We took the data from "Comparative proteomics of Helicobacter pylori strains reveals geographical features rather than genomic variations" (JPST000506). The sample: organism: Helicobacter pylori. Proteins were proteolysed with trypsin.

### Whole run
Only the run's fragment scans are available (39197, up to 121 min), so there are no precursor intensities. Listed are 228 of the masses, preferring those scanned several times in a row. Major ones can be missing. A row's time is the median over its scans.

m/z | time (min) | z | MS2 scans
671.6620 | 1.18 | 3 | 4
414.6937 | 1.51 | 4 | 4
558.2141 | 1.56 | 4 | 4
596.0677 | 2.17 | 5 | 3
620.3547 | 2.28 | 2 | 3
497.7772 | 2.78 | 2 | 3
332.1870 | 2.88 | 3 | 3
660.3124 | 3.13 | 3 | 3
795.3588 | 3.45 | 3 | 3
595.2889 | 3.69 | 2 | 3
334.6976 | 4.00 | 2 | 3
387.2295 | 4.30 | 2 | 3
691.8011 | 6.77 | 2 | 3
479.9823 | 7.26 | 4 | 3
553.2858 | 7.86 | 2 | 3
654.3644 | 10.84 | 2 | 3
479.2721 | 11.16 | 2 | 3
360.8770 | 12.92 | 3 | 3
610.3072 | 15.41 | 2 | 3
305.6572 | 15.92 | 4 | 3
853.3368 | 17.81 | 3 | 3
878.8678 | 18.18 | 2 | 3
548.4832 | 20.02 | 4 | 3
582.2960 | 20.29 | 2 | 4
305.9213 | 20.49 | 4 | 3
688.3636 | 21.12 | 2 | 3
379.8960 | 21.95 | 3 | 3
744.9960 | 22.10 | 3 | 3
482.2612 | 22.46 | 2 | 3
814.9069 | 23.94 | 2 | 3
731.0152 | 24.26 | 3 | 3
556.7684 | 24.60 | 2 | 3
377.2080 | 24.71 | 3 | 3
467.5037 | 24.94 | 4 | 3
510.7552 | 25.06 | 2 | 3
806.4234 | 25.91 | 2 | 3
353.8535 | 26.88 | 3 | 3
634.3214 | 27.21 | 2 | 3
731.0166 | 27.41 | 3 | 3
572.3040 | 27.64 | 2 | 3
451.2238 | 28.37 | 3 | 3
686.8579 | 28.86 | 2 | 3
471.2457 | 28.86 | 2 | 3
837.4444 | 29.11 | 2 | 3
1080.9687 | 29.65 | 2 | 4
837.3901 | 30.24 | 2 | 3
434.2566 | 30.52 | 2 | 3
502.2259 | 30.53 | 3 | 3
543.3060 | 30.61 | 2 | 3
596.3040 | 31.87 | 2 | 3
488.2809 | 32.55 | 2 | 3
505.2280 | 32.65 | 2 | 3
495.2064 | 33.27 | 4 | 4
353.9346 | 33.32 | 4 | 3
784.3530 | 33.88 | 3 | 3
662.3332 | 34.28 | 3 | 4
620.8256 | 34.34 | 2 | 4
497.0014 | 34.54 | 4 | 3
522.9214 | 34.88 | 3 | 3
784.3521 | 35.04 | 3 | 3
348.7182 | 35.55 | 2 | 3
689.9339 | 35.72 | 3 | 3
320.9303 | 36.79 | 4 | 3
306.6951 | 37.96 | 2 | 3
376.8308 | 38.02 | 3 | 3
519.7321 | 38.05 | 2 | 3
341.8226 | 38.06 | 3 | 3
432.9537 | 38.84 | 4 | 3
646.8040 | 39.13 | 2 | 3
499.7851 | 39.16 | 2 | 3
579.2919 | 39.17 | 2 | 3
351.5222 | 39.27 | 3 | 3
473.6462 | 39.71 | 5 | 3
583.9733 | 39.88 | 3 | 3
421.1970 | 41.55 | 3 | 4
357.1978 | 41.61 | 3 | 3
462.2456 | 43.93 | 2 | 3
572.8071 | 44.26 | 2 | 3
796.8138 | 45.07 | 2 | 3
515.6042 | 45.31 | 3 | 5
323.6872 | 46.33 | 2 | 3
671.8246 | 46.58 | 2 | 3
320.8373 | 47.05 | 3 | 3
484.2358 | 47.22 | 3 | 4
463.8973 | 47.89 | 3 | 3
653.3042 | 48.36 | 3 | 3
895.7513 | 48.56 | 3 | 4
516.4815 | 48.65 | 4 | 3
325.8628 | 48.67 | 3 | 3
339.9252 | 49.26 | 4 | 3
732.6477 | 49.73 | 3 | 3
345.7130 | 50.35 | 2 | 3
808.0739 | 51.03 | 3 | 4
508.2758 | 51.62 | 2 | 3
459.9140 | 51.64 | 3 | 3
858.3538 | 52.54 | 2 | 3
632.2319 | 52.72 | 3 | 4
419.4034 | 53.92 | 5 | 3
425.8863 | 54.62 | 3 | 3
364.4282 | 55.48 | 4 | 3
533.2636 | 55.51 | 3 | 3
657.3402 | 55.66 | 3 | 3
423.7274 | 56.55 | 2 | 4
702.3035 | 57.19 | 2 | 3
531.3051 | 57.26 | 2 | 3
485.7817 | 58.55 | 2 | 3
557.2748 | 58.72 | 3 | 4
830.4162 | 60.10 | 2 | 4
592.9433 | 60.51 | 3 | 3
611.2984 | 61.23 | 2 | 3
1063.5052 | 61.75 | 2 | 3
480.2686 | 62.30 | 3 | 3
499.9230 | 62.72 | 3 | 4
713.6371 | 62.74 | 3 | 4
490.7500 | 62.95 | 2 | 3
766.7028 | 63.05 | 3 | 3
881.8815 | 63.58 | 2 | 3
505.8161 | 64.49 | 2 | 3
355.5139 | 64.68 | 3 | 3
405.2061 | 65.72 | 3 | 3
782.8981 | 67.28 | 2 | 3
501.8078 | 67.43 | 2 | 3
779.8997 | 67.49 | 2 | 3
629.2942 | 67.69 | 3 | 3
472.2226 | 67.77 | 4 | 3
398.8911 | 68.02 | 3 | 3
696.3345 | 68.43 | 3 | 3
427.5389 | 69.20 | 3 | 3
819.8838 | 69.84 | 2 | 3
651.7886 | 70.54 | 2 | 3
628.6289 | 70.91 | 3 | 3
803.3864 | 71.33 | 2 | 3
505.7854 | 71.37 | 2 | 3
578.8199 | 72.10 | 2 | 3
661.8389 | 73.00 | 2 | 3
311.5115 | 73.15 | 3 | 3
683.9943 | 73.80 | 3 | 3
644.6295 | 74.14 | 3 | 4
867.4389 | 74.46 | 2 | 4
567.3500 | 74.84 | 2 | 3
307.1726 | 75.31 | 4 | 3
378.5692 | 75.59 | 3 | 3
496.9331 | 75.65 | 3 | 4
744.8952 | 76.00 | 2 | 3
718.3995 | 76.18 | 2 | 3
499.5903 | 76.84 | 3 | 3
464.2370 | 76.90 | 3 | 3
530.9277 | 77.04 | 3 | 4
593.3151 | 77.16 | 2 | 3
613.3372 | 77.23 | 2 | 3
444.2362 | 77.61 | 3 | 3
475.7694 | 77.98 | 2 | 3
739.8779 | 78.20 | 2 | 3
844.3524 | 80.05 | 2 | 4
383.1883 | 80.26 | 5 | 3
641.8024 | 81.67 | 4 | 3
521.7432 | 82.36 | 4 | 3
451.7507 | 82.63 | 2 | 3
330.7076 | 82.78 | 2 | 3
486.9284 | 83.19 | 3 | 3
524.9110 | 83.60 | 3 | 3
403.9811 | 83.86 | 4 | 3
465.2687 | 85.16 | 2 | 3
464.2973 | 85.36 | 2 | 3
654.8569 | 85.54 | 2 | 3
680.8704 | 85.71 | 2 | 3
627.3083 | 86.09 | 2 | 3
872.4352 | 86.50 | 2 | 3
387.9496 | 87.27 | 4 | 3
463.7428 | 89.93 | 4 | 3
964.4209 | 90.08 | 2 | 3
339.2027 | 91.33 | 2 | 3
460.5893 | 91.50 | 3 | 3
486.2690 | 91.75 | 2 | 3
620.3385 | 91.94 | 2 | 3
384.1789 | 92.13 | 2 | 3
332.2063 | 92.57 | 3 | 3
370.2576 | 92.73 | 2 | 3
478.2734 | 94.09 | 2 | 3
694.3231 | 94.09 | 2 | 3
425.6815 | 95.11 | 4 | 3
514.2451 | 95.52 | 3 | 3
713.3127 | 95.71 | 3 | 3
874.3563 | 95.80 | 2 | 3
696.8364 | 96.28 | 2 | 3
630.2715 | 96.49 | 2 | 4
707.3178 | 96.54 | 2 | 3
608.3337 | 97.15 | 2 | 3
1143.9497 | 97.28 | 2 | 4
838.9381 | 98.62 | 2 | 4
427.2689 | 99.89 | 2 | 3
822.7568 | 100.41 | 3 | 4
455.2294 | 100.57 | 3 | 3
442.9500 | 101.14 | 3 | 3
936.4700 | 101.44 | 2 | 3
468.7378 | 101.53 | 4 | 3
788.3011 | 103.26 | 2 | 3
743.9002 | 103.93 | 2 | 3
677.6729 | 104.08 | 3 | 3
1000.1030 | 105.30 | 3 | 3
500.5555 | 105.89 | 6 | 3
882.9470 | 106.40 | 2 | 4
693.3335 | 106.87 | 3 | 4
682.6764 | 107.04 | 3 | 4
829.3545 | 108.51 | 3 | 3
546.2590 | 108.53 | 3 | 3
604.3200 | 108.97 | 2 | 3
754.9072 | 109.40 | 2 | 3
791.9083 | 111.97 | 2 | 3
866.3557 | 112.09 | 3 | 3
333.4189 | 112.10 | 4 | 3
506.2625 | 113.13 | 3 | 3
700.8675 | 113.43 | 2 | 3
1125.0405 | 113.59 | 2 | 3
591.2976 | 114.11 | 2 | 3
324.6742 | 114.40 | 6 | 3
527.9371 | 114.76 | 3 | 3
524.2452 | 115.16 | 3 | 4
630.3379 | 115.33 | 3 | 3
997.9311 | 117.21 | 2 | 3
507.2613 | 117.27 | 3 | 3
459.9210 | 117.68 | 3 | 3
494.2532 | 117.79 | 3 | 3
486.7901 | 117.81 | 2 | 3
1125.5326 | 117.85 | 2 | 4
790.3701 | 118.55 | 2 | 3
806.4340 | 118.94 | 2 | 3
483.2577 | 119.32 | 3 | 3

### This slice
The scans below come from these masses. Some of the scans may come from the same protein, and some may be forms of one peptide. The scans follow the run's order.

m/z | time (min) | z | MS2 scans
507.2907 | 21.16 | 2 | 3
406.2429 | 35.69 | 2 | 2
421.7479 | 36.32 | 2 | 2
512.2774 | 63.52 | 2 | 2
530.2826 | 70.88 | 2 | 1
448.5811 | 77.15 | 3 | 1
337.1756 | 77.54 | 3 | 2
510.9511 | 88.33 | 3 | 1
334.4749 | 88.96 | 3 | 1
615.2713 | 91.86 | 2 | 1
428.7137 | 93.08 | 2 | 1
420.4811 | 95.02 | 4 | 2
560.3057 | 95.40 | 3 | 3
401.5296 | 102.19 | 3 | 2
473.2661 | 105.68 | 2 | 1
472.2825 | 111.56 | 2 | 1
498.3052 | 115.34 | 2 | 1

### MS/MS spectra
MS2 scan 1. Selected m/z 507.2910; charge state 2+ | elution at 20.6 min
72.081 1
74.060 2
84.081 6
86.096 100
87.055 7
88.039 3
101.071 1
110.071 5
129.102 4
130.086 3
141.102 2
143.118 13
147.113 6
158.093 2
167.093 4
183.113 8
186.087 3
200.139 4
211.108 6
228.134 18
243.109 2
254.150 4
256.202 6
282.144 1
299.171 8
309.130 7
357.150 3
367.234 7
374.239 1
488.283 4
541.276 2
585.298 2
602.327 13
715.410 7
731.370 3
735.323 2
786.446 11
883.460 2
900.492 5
What it could be:
- INALNNQVK, 0.99
Protein: a variant or close relative of Adhesin (alpA, A0PAR8)
Peak labels: 86.096 (imm. L/I), 228.134 (b2), 602.327 (y5), 786.446 (y7), 299.171 (b3), 87.055 (imm. N), 715.410 (y6), 211.108 (b2-NH3), 147.113 (y1), 84.081 (imm. K-NH3), 900.492 (y8), 488.283 (y4), 200.139 (a2), 129.102 (y1-H2O), 357.150 (internal NNQ), 186.087 (internal NA), 130.086 (y1-NH3), 883.460 (y8-NH3), 585.298 (y5-NH3), 243.109 (internal NQ), 158.093 (internal NA-CO), 282.144 (b3-NH3), 101.071 (imm. Q), 72.081 (imm. V), 374.239 (y3)

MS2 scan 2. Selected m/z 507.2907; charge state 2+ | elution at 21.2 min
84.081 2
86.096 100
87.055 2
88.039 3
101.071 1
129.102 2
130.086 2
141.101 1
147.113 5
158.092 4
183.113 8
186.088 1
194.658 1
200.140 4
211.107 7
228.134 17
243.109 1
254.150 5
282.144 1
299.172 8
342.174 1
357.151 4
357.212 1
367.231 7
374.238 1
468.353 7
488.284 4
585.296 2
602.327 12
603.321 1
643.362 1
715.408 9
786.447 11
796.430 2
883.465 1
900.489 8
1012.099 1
Same precursor as scan 1. Shared peaks include scan 1's b3, y1, y3, y4, y5, y6, y7 and y8.
What it could be:
- INALNNQVK, 0.99
Protein: a variant or close relative of Adhesin (alpA, A0PAR8)
Peak labels: 86.096 (imm. L/I), 228.134 (b2), 602.327 (y5), 786.447 (y7), 715.408 (y6), 299.172 (b3), 900.489 (y8), 211.107 (b2-NH3), 147.113 (y1), 488.284 (y4), 158.092 (internal NA-CO), 200.140 (a2), 357.151 (internal NNQ), 130.086 (y1-NH3), 585.296 (y5-NH3), 87.055 (imm. N), 129.102 (y1-H2O), 84.081 (imm. K-NH3), 883.465 (y8-NH3), 243.109 (internal NQ), 282.144 (b3-NH3), 101.071 (imm. Q), 374.238 (y3), 357.212 (y3-NH3), 186.088 (internal NA)

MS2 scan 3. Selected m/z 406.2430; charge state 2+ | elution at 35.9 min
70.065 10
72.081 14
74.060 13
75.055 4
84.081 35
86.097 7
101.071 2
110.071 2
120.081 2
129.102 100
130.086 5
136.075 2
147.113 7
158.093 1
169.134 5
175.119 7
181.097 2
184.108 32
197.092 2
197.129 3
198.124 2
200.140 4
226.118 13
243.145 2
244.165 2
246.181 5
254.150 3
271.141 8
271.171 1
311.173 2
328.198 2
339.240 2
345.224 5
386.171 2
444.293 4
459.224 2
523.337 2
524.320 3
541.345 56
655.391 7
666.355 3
What it could be: no peptide assigned

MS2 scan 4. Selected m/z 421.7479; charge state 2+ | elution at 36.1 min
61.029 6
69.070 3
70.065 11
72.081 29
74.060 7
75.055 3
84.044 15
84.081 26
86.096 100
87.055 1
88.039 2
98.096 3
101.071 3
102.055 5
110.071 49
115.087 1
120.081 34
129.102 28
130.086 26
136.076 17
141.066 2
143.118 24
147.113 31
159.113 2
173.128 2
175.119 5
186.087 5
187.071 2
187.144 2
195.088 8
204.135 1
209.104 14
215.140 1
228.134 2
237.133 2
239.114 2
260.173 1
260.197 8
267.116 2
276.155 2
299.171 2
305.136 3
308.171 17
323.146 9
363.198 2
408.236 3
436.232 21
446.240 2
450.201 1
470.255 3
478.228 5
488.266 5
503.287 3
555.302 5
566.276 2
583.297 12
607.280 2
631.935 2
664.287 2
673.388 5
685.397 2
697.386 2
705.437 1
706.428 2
What it could be:
- HGQLFIK, 0.95
Protein: DUF874 family protein (HPKE_03110, A0A7G1HNC6)
Peak labels: 86.096 (imm. L/I), 110.071 (imm. H), 120.081 (imm. F), 147.113 (y1), 129.102 (y1-H2O), 84.081 (imm. K-NH3), 130.086 (y1-NH3), 436.232 (b4), 84.044 (imm. Q-NH3), 583.297 (b5), 323.146 (b3), 195.088 (b2), 260.197 (y2), 555.302 (a5), 186.087 (internal GQ), 408.236 (a4), 305.136 (b3-H2O), 101.071 (imm. Q), 446.240 (internal GQLF), 299.171 (internal GQL), 566.276 (b5-NH3), 705.437 (y6)

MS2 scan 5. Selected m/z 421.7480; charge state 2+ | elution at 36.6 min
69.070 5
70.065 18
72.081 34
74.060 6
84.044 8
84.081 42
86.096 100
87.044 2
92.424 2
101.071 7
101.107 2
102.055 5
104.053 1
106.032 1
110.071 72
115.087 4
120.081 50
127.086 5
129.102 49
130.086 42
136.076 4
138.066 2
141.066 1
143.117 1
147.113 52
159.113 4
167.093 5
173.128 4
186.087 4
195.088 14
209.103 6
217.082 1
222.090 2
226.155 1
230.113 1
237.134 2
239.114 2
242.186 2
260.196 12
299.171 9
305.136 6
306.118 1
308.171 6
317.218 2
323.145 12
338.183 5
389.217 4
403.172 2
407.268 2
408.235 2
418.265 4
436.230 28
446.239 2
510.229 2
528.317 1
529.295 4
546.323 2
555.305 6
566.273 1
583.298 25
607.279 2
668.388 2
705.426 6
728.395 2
The same precursor as scan 4. The peaks in common include scan 4's b2, b3, b4, b5, y1, y2 and y6.
What it could be:
- HGQLFIK, 0.99
Protein: DUF874 family protein (HPKE_03110, A0A7G1HNC6)
Peak labels: 86.096 (imm. L/I), 110.071 (imm. H), 147.113 (y1), 120.081 (imm. F), 129.102 (y1-H2O), 84.081 (imm. K-NH3), 130.086 (y1-NH3), 436.230 (b4), 583.298 (b5), 195.088 (b2), 323.145 (b3), 260.196 (y2), 299.171 (internal GQL), 84.044 (imm. Q-NH3), 101.071 (imm. Q), 555.305 (a5), 305.136 (b3-H2O), 705.426 (y6), 167.093 (a2), 389.217 (internal QLF), 186.087 (internal GQ), 408.235 (a4), 101.107 (imm. K), 446.239 (internal GQLF), 407.268 (y3), 242.186 (y2-H2O), 306.118 (b3-NH3), 566.273 (b5-NH3)

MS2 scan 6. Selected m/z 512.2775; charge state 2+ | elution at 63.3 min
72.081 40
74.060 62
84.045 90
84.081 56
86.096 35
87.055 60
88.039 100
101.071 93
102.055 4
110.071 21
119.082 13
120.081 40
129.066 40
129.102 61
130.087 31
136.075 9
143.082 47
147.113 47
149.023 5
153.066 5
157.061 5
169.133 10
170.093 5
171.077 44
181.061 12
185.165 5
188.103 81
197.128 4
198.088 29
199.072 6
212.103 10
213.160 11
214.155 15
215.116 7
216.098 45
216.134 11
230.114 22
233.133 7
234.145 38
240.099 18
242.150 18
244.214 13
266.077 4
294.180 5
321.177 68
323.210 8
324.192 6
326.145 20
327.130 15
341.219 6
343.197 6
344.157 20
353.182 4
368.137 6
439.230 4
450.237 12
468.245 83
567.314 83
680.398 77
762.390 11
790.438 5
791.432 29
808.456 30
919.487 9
What it could be:
- NTQIVFSSK, 0.99
Protein: Competence protein (HGK51_07380, A0ABD7CE19)
Peak labels: 101.071 (imm. Q), 84.045 (imm. Q-NH3), 567.314 (y5), 468.245 (y4), 188.103 (a2), 680.398 (y6), 321.177 (y3), 74.060 (imm. T), 129.102 (y1-H2O), 87.055 (a1), 84.081 (imm. K-NH3), 147.113 (y1), 216.098 (b2), 72.081 (imm. V), 120.081 (imm. F), 234.145 (y2), 86.096 (imm. L/I), 130.087 (y1-NH3), 808.456 (y7), 198.088 (b2-H2O), 791.432 (y7-NH3), 230.114 (internal TQ), 344.157 (b3), 326.145 (b3-H2O), 242.150 (internal QI), 327.130 (b3-NH3), 214.155 (internal QI-CO), 450.237 (y4-H2O), 213.160 (internal IV), 216.134 (y2-H2O), 212.103 (internal TQ-H2O), 199.072 (b2-NH3), 341.219 (internal QIV), 343.197 (internal TQI), 185.165 (internal IV-CO), 439.230 (b4-H2O)

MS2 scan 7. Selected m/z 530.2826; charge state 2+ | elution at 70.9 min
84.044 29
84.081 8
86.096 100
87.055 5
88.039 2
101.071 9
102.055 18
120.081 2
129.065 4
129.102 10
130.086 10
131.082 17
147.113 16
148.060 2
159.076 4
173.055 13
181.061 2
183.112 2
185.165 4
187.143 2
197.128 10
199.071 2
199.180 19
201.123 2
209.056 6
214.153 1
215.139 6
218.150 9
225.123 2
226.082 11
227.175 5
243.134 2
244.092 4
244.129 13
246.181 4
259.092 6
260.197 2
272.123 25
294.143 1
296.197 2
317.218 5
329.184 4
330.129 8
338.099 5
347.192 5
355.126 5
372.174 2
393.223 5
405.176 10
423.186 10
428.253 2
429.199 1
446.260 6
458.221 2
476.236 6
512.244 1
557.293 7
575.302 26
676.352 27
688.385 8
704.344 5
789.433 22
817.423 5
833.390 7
What it could be:
- EEIIEIDAK, 0.90
Protein: TIGR00366 family protein (F7218_07410, A0A7K1P1S9)
Peak labels: 86.096 (imm. L/I), 84.044 (imm. E-H2O), 575.302 (y5), 102.055 (a1), 147.113 (y1), 129.102 (y1-H2O), 130.086 (y1-NH3), 218.150 (y2), 84.081 (imm. K-NH3), 688.385 (y6), 557.293 (y5-H2O), 446.260 (y4), 259.092 (b2), 88.039 (imm. D), 201.123 (y2-NH3), 372.174 (b3), 428.253 (y4-H2O), 429.199 (internal EIDA)

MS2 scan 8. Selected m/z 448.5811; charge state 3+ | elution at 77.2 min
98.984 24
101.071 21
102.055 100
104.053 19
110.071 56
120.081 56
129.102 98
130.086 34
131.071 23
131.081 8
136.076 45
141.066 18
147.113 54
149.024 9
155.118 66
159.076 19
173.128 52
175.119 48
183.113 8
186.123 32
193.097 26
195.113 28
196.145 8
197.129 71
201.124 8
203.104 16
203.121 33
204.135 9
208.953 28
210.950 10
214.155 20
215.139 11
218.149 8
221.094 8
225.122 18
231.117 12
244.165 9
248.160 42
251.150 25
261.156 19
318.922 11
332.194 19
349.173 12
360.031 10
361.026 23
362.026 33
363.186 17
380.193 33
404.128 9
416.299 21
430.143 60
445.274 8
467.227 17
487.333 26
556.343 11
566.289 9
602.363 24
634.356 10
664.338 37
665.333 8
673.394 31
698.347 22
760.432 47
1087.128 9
What it could be:
- QLENVSADALKR, 0.98
Protein: DUF262 domain-containing protein (BB451_04380, A0AB73S6N1)
Peak labels: 102.055 (imm. E), 175.119 (y1), 760.432 (y7), 673.394 (y6), 487.333 (y4), 602.363 (y5), 416.299 (y3), 101.071 (a1), 214.155 (a2), 225.122 (b2-NH3), 467.227 (b4-H2O), 566.289 (b5-H2O)

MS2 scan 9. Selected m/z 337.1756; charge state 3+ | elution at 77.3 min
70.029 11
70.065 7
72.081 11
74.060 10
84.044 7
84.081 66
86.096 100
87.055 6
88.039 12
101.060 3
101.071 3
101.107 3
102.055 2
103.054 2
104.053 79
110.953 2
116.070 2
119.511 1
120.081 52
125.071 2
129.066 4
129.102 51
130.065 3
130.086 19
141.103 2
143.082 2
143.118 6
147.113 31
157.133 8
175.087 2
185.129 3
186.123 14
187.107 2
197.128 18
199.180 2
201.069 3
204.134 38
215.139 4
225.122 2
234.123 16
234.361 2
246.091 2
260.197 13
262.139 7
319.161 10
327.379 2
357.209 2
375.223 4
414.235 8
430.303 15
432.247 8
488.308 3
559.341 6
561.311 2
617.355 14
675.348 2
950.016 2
What it could be:
- MNFGKLDGK, 0.99
Protein: Adhesin (alpA, A0PAR8)
Peak labels: 86.096 (imm. L/I), 104.053 (imm. M), 84.081 (imm. K-NH3), 120.081 (imm. F), 129.102 (y1-H2O), 204.134 (y2), 147.113 (y1), 130.086 (y1-NH3), 617.355 (y6), 186.123 (y2-H2O), 88.039 (imm. D), 319.161 (y3), 74.060 (y1^2), 432.247 (y4), 414.235 (y4-H2O), 87.055 (imm. N), 101.107 (imm. K), 246.091 (b2), 187.107 (y2-NH3)

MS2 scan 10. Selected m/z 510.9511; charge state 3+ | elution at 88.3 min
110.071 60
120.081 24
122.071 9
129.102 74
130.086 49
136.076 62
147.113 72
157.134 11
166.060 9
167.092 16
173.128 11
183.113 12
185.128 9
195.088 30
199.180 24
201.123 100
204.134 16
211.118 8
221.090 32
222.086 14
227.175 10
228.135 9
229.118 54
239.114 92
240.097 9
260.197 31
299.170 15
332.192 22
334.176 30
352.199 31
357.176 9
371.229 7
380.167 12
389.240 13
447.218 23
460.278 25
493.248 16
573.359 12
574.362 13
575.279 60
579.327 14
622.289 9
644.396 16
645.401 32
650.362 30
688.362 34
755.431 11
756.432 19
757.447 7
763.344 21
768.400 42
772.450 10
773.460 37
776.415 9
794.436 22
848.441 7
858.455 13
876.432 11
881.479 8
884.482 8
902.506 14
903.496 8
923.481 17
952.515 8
What it could be:
- THILNAIGNHALEK, 0.95
Protein: Chromosomal replication initiator protein DnaA (dnaA, O26057)
Peak labels: 239.114 (b2), 129.102 (y1-H2O), 147.113 (y1), 110.071 (imm. H), 130.086 (y1-NH3), 768.400 (y7), 352.199 (b3), 650.362 (b6), 460.278 (y4), 299.170 (y5^2), 579.327 (b5), 389.240 (y3), 380.167 (internal GNHA), 881.479 (y8), 211.118 (a2), 952.515 (y9), 371.229 (y3-H2O)

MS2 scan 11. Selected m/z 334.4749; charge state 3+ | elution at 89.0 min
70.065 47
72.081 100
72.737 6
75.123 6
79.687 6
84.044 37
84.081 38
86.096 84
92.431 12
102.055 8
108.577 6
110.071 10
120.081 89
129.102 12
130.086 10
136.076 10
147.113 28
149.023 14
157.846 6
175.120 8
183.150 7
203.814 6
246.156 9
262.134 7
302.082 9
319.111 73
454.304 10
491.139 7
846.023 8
What it could be: no reliable match

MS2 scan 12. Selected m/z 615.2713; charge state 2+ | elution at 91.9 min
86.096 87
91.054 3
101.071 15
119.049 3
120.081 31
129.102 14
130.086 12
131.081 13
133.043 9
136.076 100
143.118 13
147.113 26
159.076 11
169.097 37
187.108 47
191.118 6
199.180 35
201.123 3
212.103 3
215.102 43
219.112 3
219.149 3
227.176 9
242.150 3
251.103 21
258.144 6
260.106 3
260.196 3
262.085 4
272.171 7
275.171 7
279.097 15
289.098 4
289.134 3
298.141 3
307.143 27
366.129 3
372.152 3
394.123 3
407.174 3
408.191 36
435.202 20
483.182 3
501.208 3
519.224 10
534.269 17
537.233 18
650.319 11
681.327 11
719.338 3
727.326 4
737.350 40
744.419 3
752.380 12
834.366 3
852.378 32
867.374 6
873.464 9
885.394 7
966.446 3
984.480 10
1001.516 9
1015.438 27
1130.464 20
What it could be:
- VDYDSLETC(+57.02)K, 0.99
Protein: PaaI family thioesterase (F7218_06035, A0A7K1P1B5)
Peak labels: 136.076 (imm. Y), 86.096 (imm. L/I), 187.108 (a2), 215.102 (b2), 737.350 (y6), 408.191 (y3), 852.378 (y7), 307.143 (y2), 1015.438 (y8), 147.113 (y1), 251.103 (internal DY-CO), 1130.464 (y9), 537.233 (y4), 279.097 (internal DY), 129.102 (y1-H2O), 130.086 (y1-NH3), 650.319 (y5), 519.224 (y4-H2O), 133.043 (imm. C(cam)), 262.085 (internal TC(+57.02)), 289.134 (y2-H2O), 366.129 (internal YDS), 394.123 (internal DYD), 201.123 (internal SL), 834.366 (y7-H2O), 719.338 (y6-H2O)

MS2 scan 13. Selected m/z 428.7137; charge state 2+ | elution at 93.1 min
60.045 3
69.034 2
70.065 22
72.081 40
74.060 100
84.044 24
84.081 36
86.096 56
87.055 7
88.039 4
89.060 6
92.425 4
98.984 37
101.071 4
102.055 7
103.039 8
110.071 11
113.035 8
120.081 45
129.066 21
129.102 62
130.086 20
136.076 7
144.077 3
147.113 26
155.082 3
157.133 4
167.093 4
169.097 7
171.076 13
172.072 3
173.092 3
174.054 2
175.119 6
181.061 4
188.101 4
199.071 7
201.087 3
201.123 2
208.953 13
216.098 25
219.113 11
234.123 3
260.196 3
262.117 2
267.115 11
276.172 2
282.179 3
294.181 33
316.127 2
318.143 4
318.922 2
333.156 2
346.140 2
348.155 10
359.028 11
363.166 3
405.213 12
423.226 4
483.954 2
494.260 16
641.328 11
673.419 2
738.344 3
What it could be:
- TNFAEFK, 0.99
Protein: Outer membrane protein (C2R72_06485, A0A2T6VAB4)
Peak labels: 74.060 (a1), 129.102 (y1-H2O), 120.081 (imm. F), 84.081 (imm. K-NH3), 294.181 (y2), 147.113 (y1), 216.098 (b2), 84.044 (imm. E-H2O), 130.086 (y1-NH3), 494.260 (y4), 405.213 (y3-H2O), 641.328 (y5), 348.155 (internal FAE), 87.055 (imm. N), 199.071 (b2-NH3), 102.055 (imm. E), 423.226 (y3), 188.101 (a2), 738.344 (y6-NH3), 363.166 (b3), 333.156 (internal NFA), 276.172 (y2-H2O), 346.140 (b3-NH3)

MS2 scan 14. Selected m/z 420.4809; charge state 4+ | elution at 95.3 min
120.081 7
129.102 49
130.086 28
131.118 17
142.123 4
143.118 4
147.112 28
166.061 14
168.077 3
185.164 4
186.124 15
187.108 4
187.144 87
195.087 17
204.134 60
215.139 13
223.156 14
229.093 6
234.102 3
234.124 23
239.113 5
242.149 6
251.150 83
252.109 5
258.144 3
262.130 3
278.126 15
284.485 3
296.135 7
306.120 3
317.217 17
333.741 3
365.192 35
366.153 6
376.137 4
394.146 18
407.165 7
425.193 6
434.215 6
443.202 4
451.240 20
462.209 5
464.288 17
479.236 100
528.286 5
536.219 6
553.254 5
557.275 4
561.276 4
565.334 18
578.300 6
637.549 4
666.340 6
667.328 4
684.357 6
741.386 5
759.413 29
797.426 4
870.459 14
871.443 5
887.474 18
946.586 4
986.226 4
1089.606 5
What it could be:
- LHNNVTLQGHTFIGK, 0.99
Protein: Acyl-[acyl-carrier-protein]--UDP-N-acetylglucosamine O-acyltransferase (lpxA, Q9ZJL7)
Peak labels: 479.236 (b4), 187.144 (internal TL-CO), 251.150 (b2), 204.134 (y2), 129.102 (y1-H2O), 365.192 (b3), 759.413 (y7), 147.112 (y1), 130.086 (y1-NH3), 451.240 (a4), 887.474 (y8), 565.334 (y5), 195.087 (internal GH), 317.217 (y3), 464.288 (y4), 186.124 (y2-H2O), 278.126 (internal GHT-H2O), 223.156 (a2), 215.139 (internal TL), 296.135 (internal GHT), 120.081 (imm. F), 229.093 (internal NN), 578.300 (b5), 242.149 (internal LQ), 366.153 (internal HNN), 239.113 (internal HT), 252.109 (internal HN), 462.209 (b4-NH3), 561.276 (b5-NH3), 187.108 (y2-NH3), 443.202 (internal GHTF)

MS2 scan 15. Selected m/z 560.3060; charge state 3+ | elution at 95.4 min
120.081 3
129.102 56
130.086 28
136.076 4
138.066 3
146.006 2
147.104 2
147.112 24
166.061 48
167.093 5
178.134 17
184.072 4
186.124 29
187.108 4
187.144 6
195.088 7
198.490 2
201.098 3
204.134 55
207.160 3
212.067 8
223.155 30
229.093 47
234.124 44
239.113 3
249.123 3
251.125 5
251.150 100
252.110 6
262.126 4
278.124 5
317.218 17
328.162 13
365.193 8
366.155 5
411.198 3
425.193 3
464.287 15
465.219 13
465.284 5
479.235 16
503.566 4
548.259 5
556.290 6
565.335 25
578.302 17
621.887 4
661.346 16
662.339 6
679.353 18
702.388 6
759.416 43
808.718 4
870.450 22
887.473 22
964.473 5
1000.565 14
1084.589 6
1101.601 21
Same neutral mass as scan 14, in a different charge state and at about the same time. Recurring here: scan 14's b5, y1, y2, y3, y4, y5, y7 and y8.
What it could be:
- LHNNVTLQGHTFIGK, 0.99
Protein: Acyl-[acyl-carrier-protein]--UDP-N-acetylglucosamine O-acyltransferase (lpxA, Q9ZJL7)
Peak labels: 251.150 (b2), 129.102 (y1-H2O), 204.134 (y2), 229.093 (internal NN), 759.416 (y7), 223.155 (a2), 186.124 (y2-H2O), 130.086 (y1-NH3), 565.335 (y5), 147.112 (y1), 887.473 (y8), 870.450 (y8-NH3), 1101.601 (y10), 679.353 (b6), 317.218 (y3), 578.302 (b5), 661.346 (b6-H2O), 479.235 (b4), 464.287 (y4), 1000.565 (y9), 328.162 (internal NNV), 465.219 (internal HNNV), 365.193 (b3), 195.088 (internal GH), 252.110 (internal HN), 702.388 (y6), 366.155 (internal HNN), 167.093 (internal GH-CO), 187.108 (y2-NH3), 239.113 (internal HT), 120.081 (imm. F), 249.123 (internal TF), 201.098 (internal NN-CO)

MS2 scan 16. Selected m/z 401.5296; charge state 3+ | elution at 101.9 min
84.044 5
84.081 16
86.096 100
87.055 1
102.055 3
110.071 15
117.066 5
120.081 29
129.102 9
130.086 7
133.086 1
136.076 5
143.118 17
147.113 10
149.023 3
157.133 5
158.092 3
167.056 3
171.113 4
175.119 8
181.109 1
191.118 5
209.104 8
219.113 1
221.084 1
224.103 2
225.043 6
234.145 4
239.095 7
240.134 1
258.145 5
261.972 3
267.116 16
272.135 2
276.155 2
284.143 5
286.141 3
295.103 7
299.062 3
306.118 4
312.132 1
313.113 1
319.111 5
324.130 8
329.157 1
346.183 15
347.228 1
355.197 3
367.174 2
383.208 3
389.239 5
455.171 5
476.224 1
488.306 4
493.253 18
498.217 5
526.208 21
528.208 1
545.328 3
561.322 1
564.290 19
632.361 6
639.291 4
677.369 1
What it could be:
- HADMAIAFGNR, 0.99
Protein: 4-hydroxy-3-methylbut-2-en-1-yl diphosphate synthase (flavodoxin) (ispG, Q9ZLL0)
Peak labels: 86.096 (imm. L/I), 120.081 (imm. F), 526.208 (b5), 564.290 (y5), 493.253 (y4), 110.071 (imm. H), 346.183 (y3), 175.119 (y1), 209.104 (b2), 324.130 (b3), 455.171 (b4), 498.217 (a5), 191.118 (internal AF-CO), 306.118 (b3-H2O), 639.291 (b6), 158.092 (y1-NH3), 272.135 (y2-NH3), 181.109 (a2), 677.369 (y6), 476.224 (y4-NH3), 329.157 (y3-NH3), 87.055 (imm. N), 219.113 (internal AF)

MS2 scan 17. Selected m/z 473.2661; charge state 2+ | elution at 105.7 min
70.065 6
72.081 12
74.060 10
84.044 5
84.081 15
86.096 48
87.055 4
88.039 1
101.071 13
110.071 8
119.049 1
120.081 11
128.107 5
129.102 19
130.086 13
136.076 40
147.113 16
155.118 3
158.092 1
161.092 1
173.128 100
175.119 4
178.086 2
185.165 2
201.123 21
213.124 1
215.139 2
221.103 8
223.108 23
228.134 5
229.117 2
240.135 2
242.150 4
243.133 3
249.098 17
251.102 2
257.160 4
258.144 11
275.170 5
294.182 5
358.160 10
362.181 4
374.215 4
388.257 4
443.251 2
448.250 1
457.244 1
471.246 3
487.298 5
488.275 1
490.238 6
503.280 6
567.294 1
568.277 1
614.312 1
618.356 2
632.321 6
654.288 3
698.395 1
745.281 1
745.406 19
What it could be:
- TVLEDLQK, 0.99
Protein: Chromosomal replication initiator protein DnaA (dnaA, O26057)
Peak labels: 173.128 (a2), 86.096 (imm. L/I), 201.123 (b2), 745.406 (y6), 129.102 (y1-H2O), 147.113 (y1), 84.081 (imm. K-NH3), 130.086 (y1-NH3), 101.071 (imm. Q), 72.081 (imm. V), 258.144 (y2-NH3), 358.160 (internal LED), 74.060 (a1), 632.321 (y5), 503.280 (y4), 275.170 (y2), 84.044 (imm. E-H2O), 388.257 (y3), 257.160 (y2-H2O), 242.150 (internal LQ), 471.246 (internal LEDL), 243.133 (internal LE), 443.251 (b4), 215.139 (internal LE-CO), 229.117 (internal DL), 614.312 (y5-H2O), 88.039 (imm. D)

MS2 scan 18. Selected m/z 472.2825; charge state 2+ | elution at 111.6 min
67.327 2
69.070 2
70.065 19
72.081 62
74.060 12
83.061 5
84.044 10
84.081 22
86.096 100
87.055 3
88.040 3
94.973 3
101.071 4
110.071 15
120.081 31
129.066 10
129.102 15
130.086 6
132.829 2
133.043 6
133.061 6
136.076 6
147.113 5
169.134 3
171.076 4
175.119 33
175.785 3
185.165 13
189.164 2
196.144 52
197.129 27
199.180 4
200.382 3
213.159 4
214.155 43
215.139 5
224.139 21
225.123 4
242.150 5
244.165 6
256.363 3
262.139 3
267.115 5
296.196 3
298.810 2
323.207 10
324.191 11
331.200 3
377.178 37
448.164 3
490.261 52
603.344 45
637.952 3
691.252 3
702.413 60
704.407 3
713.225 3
What it could be:
- QIVLISDR, 0.99
Protein: Chromosomal replication initiator protein DnaA (dnaA, O26057)
Peak labels: 86.096 (imm. L/I), 72.081 (imm. V), 702.413 (y6), 490.261 (y4), 603.344 (y5), 214.155 (a2), 377.178 (y3), 175.119 (y1), 224.139 (b2-H2O), 185.165 (internal IV-CO), 324.191 (b3-NH3), 323.207 (b3-H2O), 84.044 (imm. Q-NH3), 242.150 (b2), 225.123 (b2-NH3), 101.071 (a1), 213.159 (internal IV), 88.040 (imm. D)

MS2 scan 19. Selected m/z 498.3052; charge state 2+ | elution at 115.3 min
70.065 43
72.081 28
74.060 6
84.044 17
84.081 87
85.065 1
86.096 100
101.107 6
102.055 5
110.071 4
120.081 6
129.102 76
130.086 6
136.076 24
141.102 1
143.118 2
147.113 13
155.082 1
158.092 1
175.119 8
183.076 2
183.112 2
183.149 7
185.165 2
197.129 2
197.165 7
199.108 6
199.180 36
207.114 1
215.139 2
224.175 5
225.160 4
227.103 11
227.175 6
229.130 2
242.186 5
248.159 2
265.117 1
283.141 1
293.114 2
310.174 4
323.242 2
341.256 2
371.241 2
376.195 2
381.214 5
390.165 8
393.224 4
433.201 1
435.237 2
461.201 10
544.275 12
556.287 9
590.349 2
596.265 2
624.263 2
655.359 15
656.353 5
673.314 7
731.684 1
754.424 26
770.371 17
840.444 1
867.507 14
What it could be:
- KLVVYFAR, 0.99
Protein: Chromosomal replication initiator protein DnaA (dnaA, O26057)
Peak labels: 86.096 (imm. L/I), 84.081 (imm. K-NH3), 72.081 (imm. V), 754.424 (y6), 136.076 (imm. Y), 655.359 (y5), 867.507 (y7), 556.287 (y4), 175.119 (y1), 120.081 (imm. F), 101.107 (a1), 224.175 (b2-H2O), 242.186 (b2), 393.224 (y3), 225.160 (b2-NH3), 376.195 (y3-NH3), 229.130 (y2-NH3), 341.256 (b3), 323.242 (b3-H2O), 158.092 (y1-NH3)

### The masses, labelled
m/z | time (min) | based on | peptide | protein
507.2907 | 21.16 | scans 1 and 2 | INALNNQVK | a variant or close relative of alpA
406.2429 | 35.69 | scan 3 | unknown | -
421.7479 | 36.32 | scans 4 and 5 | HGQLFIK | DUF874 family protein (A0A7G1HNC6)
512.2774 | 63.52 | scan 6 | NTQIVFSSK | Competence protein (A0ABD7CE19)
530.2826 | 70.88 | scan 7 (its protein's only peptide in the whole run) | EEIIEIDAK | TIGR00366 family protein (A0A7K1P1S9) (rests on one peptide)
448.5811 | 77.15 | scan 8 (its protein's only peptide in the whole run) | QLENVSADALKR | DUF262 domain-containing protein (A0AB73S6N1) (rests on one peptide)
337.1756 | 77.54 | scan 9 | MNFGKLDGK | alpA
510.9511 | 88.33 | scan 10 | THILNAIGNHALEK | dnaA
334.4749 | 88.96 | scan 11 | unknown | -
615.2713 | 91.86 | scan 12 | VDYDSLETC(+57.02)K | PaaI family thioesterase (A0A7K1P1B5)
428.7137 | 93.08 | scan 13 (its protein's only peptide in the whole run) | TNFAEFK | Outer membrane protein (A0A2T6VAB4) (rests on one peptide)
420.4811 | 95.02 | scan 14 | LHNNVTLQGHTFIGK | lpxA
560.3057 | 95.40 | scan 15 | LHNNVTLQGHTFIGK | lpxA
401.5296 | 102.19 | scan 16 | HADMAIAFGNR | ispG
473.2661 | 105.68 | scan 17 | TVLEDLQK | dnaA
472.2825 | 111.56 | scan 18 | QIVLISDR | dnaA
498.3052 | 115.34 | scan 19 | KLVVYFAR | dnaA

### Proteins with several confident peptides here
- Scans 1, 2 and 9: 2 peptides of Adhesin (alpA, A0PAR8) or of its close relatives.
- Scans 10, 17, 18 and 19: 4 peptides of Chromosomal replication initiator protein DnaA (dnaA, O26057). These scans cover residues 157-170, 239-246, 337-344 and 384-391 of its 457 residues.